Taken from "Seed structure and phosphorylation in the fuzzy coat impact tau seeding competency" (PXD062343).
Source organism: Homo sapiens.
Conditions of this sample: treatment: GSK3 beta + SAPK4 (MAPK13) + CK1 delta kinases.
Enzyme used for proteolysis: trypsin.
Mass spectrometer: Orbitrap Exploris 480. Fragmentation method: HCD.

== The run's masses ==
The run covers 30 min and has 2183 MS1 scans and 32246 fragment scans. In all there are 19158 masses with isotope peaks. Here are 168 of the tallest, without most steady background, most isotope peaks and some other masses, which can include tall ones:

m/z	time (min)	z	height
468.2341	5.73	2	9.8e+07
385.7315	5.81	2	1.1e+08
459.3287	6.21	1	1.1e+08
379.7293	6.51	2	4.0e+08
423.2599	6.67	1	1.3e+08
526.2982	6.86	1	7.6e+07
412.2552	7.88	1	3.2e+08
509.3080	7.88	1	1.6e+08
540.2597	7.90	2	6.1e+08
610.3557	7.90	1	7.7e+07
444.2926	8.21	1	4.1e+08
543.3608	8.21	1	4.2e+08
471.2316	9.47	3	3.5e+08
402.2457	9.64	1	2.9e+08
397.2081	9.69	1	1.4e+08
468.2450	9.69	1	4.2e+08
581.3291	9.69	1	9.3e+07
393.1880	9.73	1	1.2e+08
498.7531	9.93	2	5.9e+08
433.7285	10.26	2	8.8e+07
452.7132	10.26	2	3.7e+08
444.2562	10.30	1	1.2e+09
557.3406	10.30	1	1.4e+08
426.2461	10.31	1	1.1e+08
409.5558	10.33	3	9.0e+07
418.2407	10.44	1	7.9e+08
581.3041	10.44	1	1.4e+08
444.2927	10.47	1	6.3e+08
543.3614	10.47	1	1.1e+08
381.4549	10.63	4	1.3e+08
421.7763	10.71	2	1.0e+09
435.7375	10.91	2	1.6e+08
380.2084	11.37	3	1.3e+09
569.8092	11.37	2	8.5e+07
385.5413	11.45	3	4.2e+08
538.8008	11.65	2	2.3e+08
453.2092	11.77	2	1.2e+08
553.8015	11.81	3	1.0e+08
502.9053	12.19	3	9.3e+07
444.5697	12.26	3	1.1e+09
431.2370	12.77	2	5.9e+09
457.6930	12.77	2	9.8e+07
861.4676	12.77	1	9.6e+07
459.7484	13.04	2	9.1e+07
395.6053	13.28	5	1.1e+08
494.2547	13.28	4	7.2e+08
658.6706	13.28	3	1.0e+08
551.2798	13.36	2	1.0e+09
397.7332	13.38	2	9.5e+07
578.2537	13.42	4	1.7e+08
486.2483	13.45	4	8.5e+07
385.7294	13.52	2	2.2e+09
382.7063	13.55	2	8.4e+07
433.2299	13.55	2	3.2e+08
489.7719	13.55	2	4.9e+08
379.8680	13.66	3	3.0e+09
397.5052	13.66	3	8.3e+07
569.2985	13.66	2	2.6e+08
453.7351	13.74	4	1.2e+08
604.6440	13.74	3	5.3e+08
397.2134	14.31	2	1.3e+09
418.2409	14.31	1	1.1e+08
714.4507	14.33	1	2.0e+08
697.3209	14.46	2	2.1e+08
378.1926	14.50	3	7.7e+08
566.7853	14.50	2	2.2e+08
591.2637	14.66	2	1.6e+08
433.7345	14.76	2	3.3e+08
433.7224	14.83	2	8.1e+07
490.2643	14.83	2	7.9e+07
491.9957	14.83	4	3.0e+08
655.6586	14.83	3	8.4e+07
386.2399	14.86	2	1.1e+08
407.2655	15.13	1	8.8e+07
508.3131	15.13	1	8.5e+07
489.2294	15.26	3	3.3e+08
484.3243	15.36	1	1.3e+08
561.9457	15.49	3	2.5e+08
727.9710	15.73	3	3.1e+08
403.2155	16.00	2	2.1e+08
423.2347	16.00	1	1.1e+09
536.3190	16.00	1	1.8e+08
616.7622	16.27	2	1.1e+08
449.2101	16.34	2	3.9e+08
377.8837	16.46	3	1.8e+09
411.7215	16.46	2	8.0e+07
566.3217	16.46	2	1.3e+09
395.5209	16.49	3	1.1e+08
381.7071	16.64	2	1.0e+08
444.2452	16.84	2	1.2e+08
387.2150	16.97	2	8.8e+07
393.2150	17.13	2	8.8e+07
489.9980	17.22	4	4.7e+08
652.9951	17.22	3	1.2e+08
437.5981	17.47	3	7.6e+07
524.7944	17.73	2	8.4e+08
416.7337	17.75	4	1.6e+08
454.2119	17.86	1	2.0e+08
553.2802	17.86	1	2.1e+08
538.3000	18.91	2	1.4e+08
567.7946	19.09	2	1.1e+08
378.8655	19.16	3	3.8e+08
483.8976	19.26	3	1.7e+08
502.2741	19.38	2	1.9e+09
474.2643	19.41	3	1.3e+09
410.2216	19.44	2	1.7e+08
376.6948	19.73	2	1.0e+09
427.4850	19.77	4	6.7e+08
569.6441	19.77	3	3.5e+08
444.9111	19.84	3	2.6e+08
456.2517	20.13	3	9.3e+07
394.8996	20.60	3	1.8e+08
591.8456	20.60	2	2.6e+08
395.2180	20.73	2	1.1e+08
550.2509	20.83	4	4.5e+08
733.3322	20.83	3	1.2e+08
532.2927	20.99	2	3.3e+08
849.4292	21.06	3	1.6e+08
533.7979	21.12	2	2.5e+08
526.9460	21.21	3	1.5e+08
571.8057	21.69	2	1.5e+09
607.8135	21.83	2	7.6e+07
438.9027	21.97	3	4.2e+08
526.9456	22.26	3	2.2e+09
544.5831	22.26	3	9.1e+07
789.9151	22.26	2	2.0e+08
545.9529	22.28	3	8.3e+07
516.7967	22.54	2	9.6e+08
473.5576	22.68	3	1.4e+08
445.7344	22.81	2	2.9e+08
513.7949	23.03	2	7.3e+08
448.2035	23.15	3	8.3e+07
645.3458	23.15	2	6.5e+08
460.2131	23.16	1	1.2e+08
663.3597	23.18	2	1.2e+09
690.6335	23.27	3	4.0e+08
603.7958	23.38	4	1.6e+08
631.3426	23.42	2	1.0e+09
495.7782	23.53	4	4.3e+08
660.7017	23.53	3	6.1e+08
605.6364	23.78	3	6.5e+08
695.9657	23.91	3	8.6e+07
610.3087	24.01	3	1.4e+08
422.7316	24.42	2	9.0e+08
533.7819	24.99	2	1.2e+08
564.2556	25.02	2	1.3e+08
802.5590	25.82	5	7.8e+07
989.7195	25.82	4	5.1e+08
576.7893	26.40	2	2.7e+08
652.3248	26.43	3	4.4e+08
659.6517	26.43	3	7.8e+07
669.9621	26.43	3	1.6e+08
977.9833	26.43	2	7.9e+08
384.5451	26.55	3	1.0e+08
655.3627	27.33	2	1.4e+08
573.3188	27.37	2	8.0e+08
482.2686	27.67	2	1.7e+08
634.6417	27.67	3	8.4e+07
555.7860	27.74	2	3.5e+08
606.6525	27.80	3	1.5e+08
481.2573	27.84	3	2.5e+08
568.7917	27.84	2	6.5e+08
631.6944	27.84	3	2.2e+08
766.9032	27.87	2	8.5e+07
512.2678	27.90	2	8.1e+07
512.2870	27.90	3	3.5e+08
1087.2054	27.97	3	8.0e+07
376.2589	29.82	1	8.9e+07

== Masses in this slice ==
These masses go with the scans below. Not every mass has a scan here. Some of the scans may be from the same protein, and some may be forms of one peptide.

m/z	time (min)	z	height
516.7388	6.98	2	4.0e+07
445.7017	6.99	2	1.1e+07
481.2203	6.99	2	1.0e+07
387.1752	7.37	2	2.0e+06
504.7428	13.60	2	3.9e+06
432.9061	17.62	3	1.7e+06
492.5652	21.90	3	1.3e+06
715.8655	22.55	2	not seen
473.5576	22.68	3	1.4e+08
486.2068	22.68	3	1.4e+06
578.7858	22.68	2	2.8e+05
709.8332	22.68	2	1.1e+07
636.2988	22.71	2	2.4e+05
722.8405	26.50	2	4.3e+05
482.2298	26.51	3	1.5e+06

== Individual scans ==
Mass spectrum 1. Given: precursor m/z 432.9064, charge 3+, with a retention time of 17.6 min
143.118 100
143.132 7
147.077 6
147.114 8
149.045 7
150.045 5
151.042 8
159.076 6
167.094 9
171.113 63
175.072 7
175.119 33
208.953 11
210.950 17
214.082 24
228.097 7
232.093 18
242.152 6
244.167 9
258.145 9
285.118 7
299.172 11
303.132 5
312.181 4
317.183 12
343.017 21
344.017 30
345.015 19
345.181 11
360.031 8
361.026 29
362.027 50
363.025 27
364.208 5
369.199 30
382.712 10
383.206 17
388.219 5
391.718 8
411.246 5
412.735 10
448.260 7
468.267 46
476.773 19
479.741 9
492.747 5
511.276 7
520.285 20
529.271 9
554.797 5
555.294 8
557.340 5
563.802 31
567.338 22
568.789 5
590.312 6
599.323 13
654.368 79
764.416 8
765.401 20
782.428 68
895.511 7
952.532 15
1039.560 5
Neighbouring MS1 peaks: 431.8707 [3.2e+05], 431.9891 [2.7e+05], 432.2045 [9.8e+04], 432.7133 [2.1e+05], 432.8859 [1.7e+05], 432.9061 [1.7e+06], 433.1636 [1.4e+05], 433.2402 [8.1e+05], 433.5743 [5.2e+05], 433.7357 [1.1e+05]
Peptide matches: {"VASSGLQSVVH[+57.0215]R": "fair"}
Source protein: Casein kinase I isoform delta (CSNK1D, P48730), if the peptide is right
Interpreted peaks: 143.118 (a2); 654.368 (y5); 782.428 (y6); 171.113 (b2); 468.267 (y3); 175.119 (y1); 563.802 (y10++); 369.199 (y2); 214.082 (SSG-H2O internal); 567.338 (y4); 765.401 (y6-NH3); 520.285 (y9++); 476.773 (y8++); 232.093 (SSG internal); 383.206 (y6-NH3++); 952.532 (y8); 599.323 (y11++); 317.183 (a4); 345.181 (b4); 299.172 (GLQ internal); 382.712 (y6-H2O++); 258.145 (b3); 391.718 (y6++); 555.294 (y10-NH3++); 764.416 (y6-H2O); 511.276 (y9-H2O++); 895.511 (y7); 175.072 (SS internal); 448.260 (y7++); 159.076 (AS internal); 147.077 (SS-CO internal); 242.152 (LQ internal); 590.312 (y11-H2O++); 1039.560 (y9); 303.132 (ASSG internal); 554.797 (y10-H2O++)

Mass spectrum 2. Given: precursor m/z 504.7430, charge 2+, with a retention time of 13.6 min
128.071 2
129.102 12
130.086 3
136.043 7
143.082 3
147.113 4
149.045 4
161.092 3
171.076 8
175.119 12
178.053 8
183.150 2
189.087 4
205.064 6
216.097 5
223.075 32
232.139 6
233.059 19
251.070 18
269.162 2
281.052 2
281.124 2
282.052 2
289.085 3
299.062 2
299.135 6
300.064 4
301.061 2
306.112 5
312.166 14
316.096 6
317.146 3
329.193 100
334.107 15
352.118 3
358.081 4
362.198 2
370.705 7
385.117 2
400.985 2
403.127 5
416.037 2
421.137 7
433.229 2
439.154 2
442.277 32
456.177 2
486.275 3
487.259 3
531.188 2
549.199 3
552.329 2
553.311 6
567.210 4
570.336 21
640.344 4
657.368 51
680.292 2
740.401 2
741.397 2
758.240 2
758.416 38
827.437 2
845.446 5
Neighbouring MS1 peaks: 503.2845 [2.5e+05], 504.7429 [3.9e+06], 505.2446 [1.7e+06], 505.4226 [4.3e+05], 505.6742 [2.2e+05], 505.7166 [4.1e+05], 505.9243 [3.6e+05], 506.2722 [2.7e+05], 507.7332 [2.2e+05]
Peptide matches: {"M[+31.9898]STSQIPGR": "good"}
Source protein: Casein kinase I isoform delta (CSNK1D, P48730)
Interpreted peaks: 329.193 (y3); 657.368 (y6); 758.416 (y7); 223.075 (a2); 442.277 (y4); 570.336 (y5); 233.059 (b2-H2O); 251.070 (b2); 334.107 (b3-H2O); 312.166 (y3-NH3); 175.119 (y1); 171.076 (ST-H2O internal); 136.043 (a1); 421.137 (b4-H2O); 370.705 (y7-H2O++); 232.139 (y2); 553.311 (y5-NH3); 299.135 (TSQ-H2O internal); 216.097 (SQ internal); 845.446 (y8); 189.087 (ST internal); 567.210 (b5); 640.344 (y6-NH3); 549.199 (b5-H2O); 352.118 (b3); 161.092 (ST-CO internal); 317.146 (TSQ internal); 680.292 (b6); 827.437 (y8-H2O); 740.401 (y7-H2O); 439.154 (b4)

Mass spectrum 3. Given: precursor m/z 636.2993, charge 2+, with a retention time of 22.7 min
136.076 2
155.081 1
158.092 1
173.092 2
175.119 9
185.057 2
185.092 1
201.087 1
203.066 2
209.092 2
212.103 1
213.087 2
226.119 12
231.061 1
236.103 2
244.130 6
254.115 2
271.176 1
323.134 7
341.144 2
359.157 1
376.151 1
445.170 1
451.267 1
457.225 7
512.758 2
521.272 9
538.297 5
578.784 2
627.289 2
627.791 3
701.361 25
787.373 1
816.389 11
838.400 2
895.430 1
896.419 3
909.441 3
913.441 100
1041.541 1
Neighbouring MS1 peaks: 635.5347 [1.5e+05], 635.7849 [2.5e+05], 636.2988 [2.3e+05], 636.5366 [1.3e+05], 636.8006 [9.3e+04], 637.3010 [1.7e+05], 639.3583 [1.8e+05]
Peptide matches: {"DDKPDYSYLR": "firm"}
Source protein: Casein kinase I isoform delta (CSNK1D, P48730) (or a close relative)
Interpreted peaks: 913.441 (y7); 701.361 (y5); 816.389 (y6); 175.119 (y1); 521.272 (y8++); 457.225 (y7++); 244.130 (DK internal); 538.297 (y4); 627.791 (prec-NH3++); 896.419 (y7-NH3); 213.087 (PD internal); 341.144 (b3-H2O); 512.758 (y8-NH3++); 578.784 (y9++); 627.289 (prec-H2O++); 203.066 (a2); 136.076 (imm(Y)); 376.151 (PDY internal); 895.430 (y7-H2O); 231.061 (b2); 158.092 (y1-NH3); 451.267 (y3); 359.157 (b3); 271.176 (y2-NH3); 1041.541 (y8); 185.092 (PD-CO internal)

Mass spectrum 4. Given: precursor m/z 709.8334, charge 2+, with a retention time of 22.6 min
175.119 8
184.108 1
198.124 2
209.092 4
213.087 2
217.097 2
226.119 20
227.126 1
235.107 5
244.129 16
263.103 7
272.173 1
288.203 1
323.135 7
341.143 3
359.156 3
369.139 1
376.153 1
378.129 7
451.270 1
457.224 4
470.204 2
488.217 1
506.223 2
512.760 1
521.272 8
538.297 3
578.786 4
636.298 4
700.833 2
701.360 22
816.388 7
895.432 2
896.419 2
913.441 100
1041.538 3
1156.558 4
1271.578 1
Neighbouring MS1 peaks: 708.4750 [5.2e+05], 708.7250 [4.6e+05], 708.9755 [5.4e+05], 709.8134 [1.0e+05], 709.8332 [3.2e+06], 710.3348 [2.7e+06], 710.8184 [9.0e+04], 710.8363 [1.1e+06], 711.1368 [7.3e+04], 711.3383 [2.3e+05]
Relative to scan 3, the neutral mass is about 147.07 Da heavier. The two peak together, so the shorter may have broken off the longer in the ion source. Recurring here: scan 3's y4, y5, y6, y7, y7++, y8, y8++ and y9++. Moved by the same mass: scan 3's b2 to 378.129 (b3 here), b3 to 506.223 (b4 here).
Peptide matches: {"FDDKPDYSYLR": "firm"}
Source protein: Casein kinase I isoform delta (CSNK1D, P48730) (or a close relative)
Interpreted peaks: 913.441 (y7); 701.360 (y5); 244.129 (DK internal); 175.119 (y1); 521.272 (y8++); 378.129 (b3); 263.103 (b2); 816.388 (y6); 235.107 (a2); 457.224 (y7++); 578.786 (y9++); 1156.558 (y9); 636.298 (y10++); 538.297 (y4); 1041.538 (y8); 359.156 (DDK internal); 896.419 (y7-NH3); 506.223 (b4); 213.087 (PD internal); 700.833 (prec-H2O++); 895.432 (y7-H2O); 376.153 (PDY internal); 488.217 (b4-H2O); 1271.578 (y10); 512.760 (y8-NH3++); 451.270 (y3); 288.203 (y2)

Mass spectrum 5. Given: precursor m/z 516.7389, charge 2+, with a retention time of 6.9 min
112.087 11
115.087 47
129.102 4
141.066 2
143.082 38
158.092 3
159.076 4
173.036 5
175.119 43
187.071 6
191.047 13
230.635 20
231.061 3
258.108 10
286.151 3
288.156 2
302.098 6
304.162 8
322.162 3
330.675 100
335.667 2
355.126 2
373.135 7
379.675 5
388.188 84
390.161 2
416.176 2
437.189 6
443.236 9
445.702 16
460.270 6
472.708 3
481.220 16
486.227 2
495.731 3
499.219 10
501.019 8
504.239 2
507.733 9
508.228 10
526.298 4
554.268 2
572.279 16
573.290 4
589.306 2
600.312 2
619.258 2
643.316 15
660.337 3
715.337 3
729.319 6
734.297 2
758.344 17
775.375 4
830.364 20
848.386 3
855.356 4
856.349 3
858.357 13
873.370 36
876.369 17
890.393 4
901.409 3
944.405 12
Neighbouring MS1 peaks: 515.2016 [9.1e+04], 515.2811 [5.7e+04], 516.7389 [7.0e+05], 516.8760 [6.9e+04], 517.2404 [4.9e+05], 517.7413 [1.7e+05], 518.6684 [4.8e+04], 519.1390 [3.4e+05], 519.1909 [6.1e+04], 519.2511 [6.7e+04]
Peptide matches: {"AADDAERER": "firm"}
Source protein: Casein kinase I isoform delta (CSNK1D, P48730)
Interpreted peaks: 330.675 (y5++); 388.188 (y6++); 115.087 (a2); 175.119 (y1); 143.082 (b2); 873.370 (y7-NH3); 830.364 (a8); 758.344 (y6-NH3); 481.220 (y8++); 445.702 (y7++); 572.279 (y4-NH3); 643.316 (y5-NH3); 858.357 (b8); 944.405 (y8-NH3); 112.087 (imm(R-NH3)); 508.228 (prec-NH3++); 258.108 (b3); 507.733 (prec-H2O++); 443.236 (y3-NH3); 304.162 (y2); 373.135 (b4); 302.098 (ADD internal); 187.071 (AD internal); 729.319 (b7); 437.189 (y7-NH3++); 379.675 (y6-NH3++); 890.393 (y7); 159.076 (AD-CO internal); 775.375 (y6); 660.337 (y5); 286.151 (y2-H2O); 322.162 (y5-NH3++); 231.061 (DD internal); 158.092 (y1-NH3); 472.708 (y8-NH3++); 486.227 (AERE internal); 589.306 (y4); 355.126 (b4-H2O)

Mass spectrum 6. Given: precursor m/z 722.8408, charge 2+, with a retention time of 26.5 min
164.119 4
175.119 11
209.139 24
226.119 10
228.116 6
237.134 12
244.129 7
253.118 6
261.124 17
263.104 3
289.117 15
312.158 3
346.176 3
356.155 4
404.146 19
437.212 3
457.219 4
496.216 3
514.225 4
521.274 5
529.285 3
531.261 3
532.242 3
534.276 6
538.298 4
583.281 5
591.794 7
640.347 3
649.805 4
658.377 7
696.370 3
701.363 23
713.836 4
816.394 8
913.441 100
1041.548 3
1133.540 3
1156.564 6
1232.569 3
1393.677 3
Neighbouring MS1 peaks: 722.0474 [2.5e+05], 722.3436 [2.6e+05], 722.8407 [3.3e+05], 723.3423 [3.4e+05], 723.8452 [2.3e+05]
Against scan 4, the neutral mass is about 26.01 Da heavier. Shared peaks include that scan's y4, y5, y6, y7, y7++, y8, y8++ and y9. Shifted by that mass: that scan's b2 to 289.117, b3 to 404.146, b4 to 532.242.
Peptide matches: {"[+26.0157]-FDDKPDYSYLR": "good"}
Source protein: Casein kinase I isoform delta (CSNK1D, P48730) (or a close relative)
Interpreted peaks: 913.441 (y7); 701.363 (y5); 404.146 (b3); 261.124 (a2); 289.117 (b2); 175.119 (y1); 816.394 (y6); 244.129 (DK internal); 1156.564 (y9); 521.274 (y8++); 457.219 (y7++); 713.836 (prec-H2O++); 538.298 (y4); 514.225 (b4-H2O); 532.242 (b4); 1041.548 (y8)

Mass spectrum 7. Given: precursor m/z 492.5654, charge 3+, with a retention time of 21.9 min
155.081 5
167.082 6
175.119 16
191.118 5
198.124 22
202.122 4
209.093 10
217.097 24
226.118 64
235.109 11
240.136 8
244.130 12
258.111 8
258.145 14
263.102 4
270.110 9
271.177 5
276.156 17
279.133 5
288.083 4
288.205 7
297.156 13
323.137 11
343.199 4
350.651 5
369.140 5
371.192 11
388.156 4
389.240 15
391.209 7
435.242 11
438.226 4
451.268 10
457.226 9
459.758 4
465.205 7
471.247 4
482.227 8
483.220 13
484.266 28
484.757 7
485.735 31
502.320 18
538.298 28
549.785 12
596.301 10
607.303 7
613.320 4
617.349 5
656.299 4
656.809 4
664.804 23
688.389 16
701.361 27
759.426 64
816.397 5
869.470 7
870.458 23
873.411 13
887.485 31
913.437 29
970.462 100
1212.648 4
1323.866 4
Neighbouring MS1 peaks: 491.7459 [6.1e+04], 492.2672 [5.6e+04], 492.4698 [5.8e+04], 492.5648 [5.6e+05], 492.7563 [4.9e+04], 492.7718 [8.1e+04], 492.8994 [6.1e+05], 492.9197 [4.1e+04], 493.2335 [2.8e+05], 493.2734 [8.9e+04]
Relative to scan 4, this peptide measures about 57.02 Da heavier. Shared peaks include scan 4's b2, y1, y2, y3, y4 and y5. Shifted by that mass, divided by the ion's charge: that scan's y6 to 873.411, y7 to 970.462, y7++ to 485.735, y8++ to 549.785, y9++ to 607.303.
Peptide matches: {"FDDKPD[+57.0215]YSYLR": "fair"}
Source protein: Casein kinase I isoform delta (CSNK1D, P48730) (or a close relative), if the peptide is right
Interpreted peaks: 970.462 (y7); 485.735 (y7++); 538.298 (y4); 701.361 (y5); 664.804 (y10++); 175.119 (y1); 873.411 (y6); 549.785 (y8++); 235.109 (a2); 451.268 (y3); 607.303 (y9++); 288.205 (y2); 271.177 (y2-NH3); 263.102 (b2); 656.299 (y10-NH3++)

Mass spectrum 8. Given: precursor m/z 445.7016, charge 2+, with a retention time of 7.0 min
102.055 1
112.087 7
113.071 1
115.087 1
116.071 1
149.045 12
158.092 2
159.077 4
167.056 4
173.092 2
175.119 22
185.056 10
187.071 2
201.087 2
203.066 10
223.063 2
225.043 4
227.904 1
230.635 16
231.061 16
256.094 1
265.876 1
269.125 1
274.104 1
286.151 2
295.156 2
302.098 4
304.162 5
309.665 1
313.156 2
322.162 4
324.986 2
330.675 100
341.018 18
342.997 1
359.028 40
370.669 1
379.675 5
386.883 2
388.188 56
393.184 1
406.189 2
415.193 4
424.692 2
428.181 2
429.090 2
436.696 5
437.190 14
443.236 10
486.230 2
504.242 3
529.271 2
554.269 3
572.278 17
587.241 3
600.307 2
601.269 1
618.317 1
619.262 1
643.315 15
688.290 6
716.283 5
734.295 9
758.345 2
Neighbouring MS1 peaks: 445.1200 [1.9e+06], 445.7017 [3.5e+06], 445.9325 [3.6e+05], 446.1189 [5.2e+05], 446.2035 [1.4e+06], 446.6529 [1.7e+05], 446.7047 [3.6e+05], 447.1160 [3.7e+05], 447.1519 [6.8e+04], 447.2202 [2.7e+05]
Relative to scan 5, the neutral mass is about 142.07 Da lighter. The two peak together, so the shorter may have broken off the longer in the ion source. Recurring here: that scan's y1, y2, y5++ and y6++. Shifted by that mass: that scan's b4 to 231.061 (b2 here), b7 to 587.241 (b5 here), b8 to 716.283 (b6 here).
Peptide matches: {"DDAERER": "firm"}
Source protein: Casein kinase I isoform delta (CSNK1D, P48730)
Interpreted peaks: 330.675 (y5++); 388.188 (y6++); 175.119 (y1); 572.278 (y4-NH3); 231.061 (b2); 643.315 (y5-NH3); 437.190 (prec-NH3++); 443.236 (y3-NH3); 203.066 (a2); 112.087 (imm(R-NH3)); 688.290 (a6); 304.162 (y2); 716.283 (b6); 436.696 (prec-H2O++); 379.675 (y6-NH3++); 322.162 (y5-NH3++); 159.077 (DA-CO internal); 415.193 (ERE internal); 302.098 (b3); 587.241 (b5); 758.345 (y6-NH3); 295.156 (y4++); 187.071 (DA internal); 201.087 (AE internal); 286.151 (y2-H2O); 173.092 (AE-CO internal); 158.092 (y1-NH3); 486.230 (AERE internal); 102.055 (imm(E)); 274.104 (a3)

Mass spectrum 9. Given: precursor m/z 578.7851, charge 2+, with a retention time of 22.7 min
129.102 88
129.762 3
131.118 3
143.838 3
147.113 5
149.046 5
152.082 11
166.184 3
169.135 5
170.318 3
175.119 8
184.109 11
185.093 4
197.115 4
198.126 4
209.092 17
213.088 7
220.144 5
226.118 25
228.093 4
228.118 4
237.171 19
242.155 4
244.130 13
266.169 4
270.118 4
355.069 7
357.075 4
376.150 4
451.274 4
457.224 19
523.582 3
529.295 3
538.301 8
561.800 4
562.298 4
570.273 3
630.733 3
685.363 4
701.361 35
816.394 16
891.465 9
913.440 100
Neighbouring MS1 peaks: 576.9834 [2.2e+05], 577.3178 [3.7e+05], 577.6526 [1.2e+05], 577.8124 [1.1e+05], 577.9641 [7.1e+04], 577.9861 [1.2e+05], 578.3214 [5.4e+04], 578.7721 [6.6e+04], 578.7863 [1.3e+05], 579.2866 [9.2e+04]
Compared with scan 3, this peptide measures about 115.03 Da lighter. The two peak together, so the shorter may have broken off the longer in the ion source. Shared peaks include scan 3's y1, y3, y4, y5, y6, y7 and y7++. Shifted by that mass: scan 3's b3 to 244.130 (b2 here).
Peptide matches: {"DKPDYSYLR": "firm"}
Source protein: Casein kinase I isoform delta (CSNK1D, P48730) (or a close relative)
Interpreted peaks: 913.440 (y7); 701.361 (y5); 226.118 (b2-H2O); 457.224 (y7++); 816.394 (y6); 244.130 (b2); 175.119 (y1); 538.301 (y4); 213.088 (PD internal); 376.150 (PDY internal); 185.093 (PD-CO internal); 451.274 (y3); 570.273 (prec-NH3++)

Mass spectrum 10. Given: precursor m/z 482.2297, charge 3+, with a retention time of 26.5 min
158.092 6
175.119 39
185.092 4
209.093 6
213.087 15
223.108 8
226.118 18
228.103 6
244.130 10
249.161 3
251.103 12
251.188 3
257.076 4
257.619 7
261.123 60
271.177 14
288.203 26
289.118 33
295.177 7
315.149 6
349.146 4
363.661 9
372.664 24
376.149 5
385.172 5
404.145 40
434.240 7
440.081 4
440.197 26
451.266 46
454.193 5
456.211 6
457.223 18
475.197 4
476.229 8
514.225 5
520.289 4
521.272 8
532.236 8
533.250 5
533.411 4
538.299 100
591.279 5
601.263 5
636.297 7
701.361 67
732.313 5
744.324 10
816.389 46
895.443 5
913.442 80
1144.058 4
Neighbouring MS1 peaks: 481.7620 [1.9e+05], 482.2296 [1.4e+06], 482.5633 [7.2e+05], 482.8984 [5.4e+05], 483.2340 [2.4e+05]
Same neutral mass as scan 6, in a different charge state and at about the same time. Shared peaks include scan 6's b4, y1, y4, y5, y6, y7, y7++ and y8++.
Peptide matches: {"[+26.0157]-FDDKPDYSYLR": "good"}
Source protein: Casein kinase I isoform delta (CSNK1D, P48730) (or a close relative)
Interpreted peaks: 538.299 (y4); 913.442 (y7); 701.361 (y5); 261.123 (a2); 451.266 (y3); 816.389 (y6); 404.145 (b3); 175.119 (y1); 289.118 (b2); 288.203 (y2); 372.664 (b6++); 457.223 (y7++); 213.087 (PD internal); 271.177 (y2-NH3); 251.103 (YS internal); 744.324 (b6); 244.130 (DK internal); 363.661 (b6-H2O++); 532.236 (b4); 521.272 (y8++); 476.229 (prec-H2O+++); 223.108 (YS-CO internal); 434.240 (y3-NH3); 636.297 (y10++); 257.619 (b4-H2O++); 158.092 (y1-NH3); 456.211 (DDKP internal); 315.149 (b5++); 514.225 (b4-H2O); 376.149 (a3); 454.193 (b7++); 520.289 (y4-H2O); 185.092 (PD-CO internal)

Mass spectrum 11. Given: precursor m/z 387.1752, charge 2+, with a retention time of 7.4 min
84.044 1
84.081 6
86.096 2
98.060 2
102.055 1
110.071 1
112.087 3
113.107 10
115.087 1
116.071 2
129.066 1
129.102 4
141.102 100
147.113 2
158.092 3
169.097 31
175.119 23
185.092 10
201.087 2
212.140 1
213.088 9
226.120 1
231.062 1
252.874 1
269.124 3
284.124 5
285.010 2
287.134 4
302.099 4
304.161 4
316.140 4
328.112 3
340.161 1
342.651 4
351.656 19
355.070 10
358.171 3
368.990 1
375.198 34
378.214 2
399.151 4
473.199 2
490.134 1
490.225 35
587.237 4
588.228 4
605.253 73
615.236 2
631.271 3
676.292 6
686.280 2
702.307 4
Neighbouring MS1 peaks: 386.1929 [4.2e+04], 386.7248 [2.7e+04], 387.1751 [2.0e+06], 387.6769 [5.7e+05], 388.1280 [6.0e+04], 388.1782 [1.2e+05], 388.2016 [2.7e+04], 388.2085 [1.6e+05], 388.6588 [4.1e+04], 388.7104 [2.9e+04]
Peptide matches: {"[+26.0157]-AADDAER": "fair"}
Source protein: Casein kinase I isoform delta (CSNK1D, P48730), if the peptide is right
Interpreted peaks: 141.102 (a2); 605.253 (y5); 490.225 (y4); 375.198 (y3); 169.097 (b2); 175.119 (y1); 676.292 (y6); 284.124 (b3); 399.151 (b4); 588.228 (y5-NH3); 304.161 (y2); 587.237 (y5-H2O); 302.099 (ADD internal); 287.134 (y2-NH3); 112.087 (imm(R-NH3)); 158.092 (y1-NH3); 358.171 (y3-NH3); 473.199 (y4-NH3); 201.087 (AE internal); 98.060 (b1); 231.062 (DD internal); 84.044 (imm(E-H2O)); 102.055 (imm(E))

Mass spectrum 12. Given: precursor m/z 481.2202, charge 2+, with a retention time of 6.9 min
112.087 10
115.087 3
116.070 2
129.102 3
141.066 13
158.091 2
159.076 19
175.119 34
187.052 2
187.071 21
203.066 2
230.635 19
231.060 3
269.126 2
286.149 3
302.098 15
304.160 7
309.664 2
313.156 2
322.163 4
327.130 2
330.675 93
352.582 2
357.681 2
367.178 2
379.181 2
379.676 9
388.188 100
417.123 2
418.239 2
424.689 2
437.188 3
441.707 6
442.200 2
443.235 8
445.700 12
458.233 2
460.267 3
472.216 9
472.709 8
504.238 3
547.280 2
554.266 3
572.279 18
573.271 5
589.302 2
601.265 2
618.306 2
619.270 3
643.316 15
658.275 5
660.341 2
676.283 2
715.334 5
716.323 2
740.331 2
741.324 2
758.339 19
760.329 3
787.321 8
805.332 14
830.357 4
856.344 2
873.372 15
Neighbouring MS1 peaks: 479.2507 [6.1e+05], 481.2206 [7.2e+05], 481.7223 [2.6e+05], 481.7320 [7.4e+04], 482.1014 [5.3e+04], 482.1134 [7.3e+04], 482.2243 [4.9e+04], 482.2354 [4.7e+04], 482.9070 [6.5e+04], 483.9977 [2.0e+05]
Relative to scan 8, this peptide measures about 71.04 Da heavier. The two peak together, so the shorter may have broken off the longer in the ion source. Recurring here: that scan's y1, y2, y5++ and y6++. Moved by the same mass: scan 8's b2 to 302.098 (b3 here), b5 to 658.275 (b6 here), b6 to 787.321 (b7 here).
Peptide matches: {"ADDAERER": "firm"}
Source protein: Casein kinase I isoform delta (CSNK1D, P48730)
Interpreted peaks: 388.188 (y6++); 330.675 (y5++); 175.119 (y1); 187.071 (b2); 159.076 (a2); 758.339 (y6-NH3); 572.279 (y4-NH3); 302.098 (b3); 643.316 (y5-NH3); 873.372 (y7-NH3); 445.700 (y7++); 112.087 (imm(R-NH3)); 379.676 (y6-NH3++); 472.216 (prec-H2O++); 787.321 (b7); 472.709 (prec-NH3++); 443.235 (y3-NH3); 304.160 (y2); 658.275 (b6); 322.163 (y5-NH3++); 286.149 (y2-H2O); 231.060 (DD internal); 437.188 (y7-NH3++); 460.267 (y3); 158.091 (y1-NH3); 203.066 (DD-CO internal); 379.181 (y6-H2O++); 589.302 (y4); 660.341 (y5)

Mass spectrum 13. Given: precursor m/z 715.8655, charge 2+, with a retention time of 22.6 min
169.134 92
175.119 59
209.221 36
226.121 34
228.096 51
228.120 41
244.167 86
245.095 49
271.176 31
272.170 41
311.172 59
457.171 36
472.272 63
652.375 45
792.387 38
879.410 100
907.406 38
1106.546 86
Peptide matches: {"GAPVNISSSD[+57.0215]LTGR": "speculative"}
Source protein: Casein kinase I isoform delta (CSNK1D, P48730), if the peptide is right
Interpreted peaks: 1106.546 (y10); 175.119 (y1); 311.172 (PVN internal); 792.387 (y7); 226.121 (b3)

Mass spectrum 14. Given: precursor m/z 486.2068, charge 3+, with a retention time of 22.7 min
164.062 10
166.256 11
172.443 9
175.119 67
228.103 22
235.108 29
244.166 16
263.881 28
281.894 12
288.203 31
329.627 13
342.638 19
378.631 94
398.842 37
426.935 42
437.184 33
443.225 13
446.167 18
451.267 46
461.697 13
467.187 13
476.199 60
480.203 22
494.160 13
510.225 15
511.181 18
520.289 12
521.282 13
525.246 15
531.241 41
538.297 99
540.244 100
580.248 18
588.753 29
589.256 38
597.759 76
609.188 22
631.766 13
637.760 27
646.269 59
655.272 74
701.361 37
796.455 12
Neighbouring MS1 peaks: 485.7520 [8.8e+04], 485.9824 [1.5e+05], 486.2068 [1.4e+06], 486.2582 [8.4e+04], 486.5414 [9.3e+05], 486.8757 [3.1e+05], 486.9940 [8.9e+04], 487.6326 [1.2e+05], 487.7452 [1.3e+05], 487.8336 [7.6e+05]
Against scan 4, this peptide measures about 37.95 Da heavier. The peaks in common include scan 4's y1, y2, y3, y4 and y5. Shifted by that mass, divided by the ion's charge: that scan's y7++ to 476.199, y8++ to 540.244, y9++ to 597.759, y10++ to 655.272.
Peptide matches: {"FDDKPDYSYLR + a calcium ion in place of two protons (+37.947 Da) (site open)": "good"}
Source protein: Casein kinase I isoform delta (CSNK1D, P48730) (or a close relative)
Interpreted peaks: 540.244 (y8++); 538.297 (y4); 378.631 (b6++); 597.759 (y9++); 655.272 (y10++); 175.119 (y1); 476.199 (y7++); 646.269 (y10-H2O++); 451.267 (y3); 531.241 (y8-H2O++); 589.256 (y9-H2O++ iso1); 398.842 (y9+++); 701.361 (y5); 437.184 (y10+++); 288.203 (y2); 588.753 (y9-H2O++); 235.108 (a2); 480.203 (prec-H2O+++); 520.289 (y4-H2O)

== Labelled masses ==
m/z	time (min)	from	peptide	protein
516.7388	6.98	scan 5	AADDAERER	CSNK1D
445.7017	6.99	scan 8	DDAERER	CSNK1D
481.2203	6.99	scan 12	ADDAERER	CSNK1D
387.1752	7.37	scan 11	[+26.0157]-AADDAER (uncertain)	CSNK1D, if the peptide is right
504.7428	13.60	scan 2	M[+31.9898]STSQIPGR	CSNK1D
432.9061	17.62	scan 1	VASSGLQSVVH[+57.0215]R (uncertain)	CSNK1D, if the peptide is right
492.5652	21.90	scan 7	FDDKPD[+57.0215]YSYLR (uncertain)	CSNK1D (or a close relative), if the peptide is right
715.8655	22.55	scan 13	GAPVNISSSD[+57.0215]LTGR (only a guess)	CSNK1D, if the peptide is right
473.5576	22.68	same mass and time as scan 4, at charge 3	FDDKPDYSYLR	CSNK1D (or a close relative)
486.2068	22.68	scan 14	FDDKPDYSYLR with a calcium ion in place of two protons (+37.947 Da) (unlocalised)	CSNK1D (or a close relative)
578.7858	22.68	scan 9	DKPDYSYLR	CSNK1D (or a close relative)
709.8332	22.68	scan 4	FDDKPDYSYLR	CSNK1D (or a close relative)
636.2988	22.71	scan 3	DDKPDYSYLR	CSNK1D (or a close relative)
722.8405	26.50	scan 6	[+26.0157]-FDDKPDYSYLR	CSNK1D (or a close relative)
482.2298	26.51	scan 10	[+26.0157]-FDDKPDYSYLR	CSNK1D (or a close relative)

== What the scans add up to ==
- Scans 2, 3, 4, 5, 6, 8, 9, 10, 12 and 14: 7 peptides of Casein kinase I isoform delta (CSNK1D, P48730). These scans cover residues 260-270, 300-308 and 395-403 of its 415 residues. 3 of the peptides could also come from a close relative. Scans 1, 7, 11 and 13 may belong here too.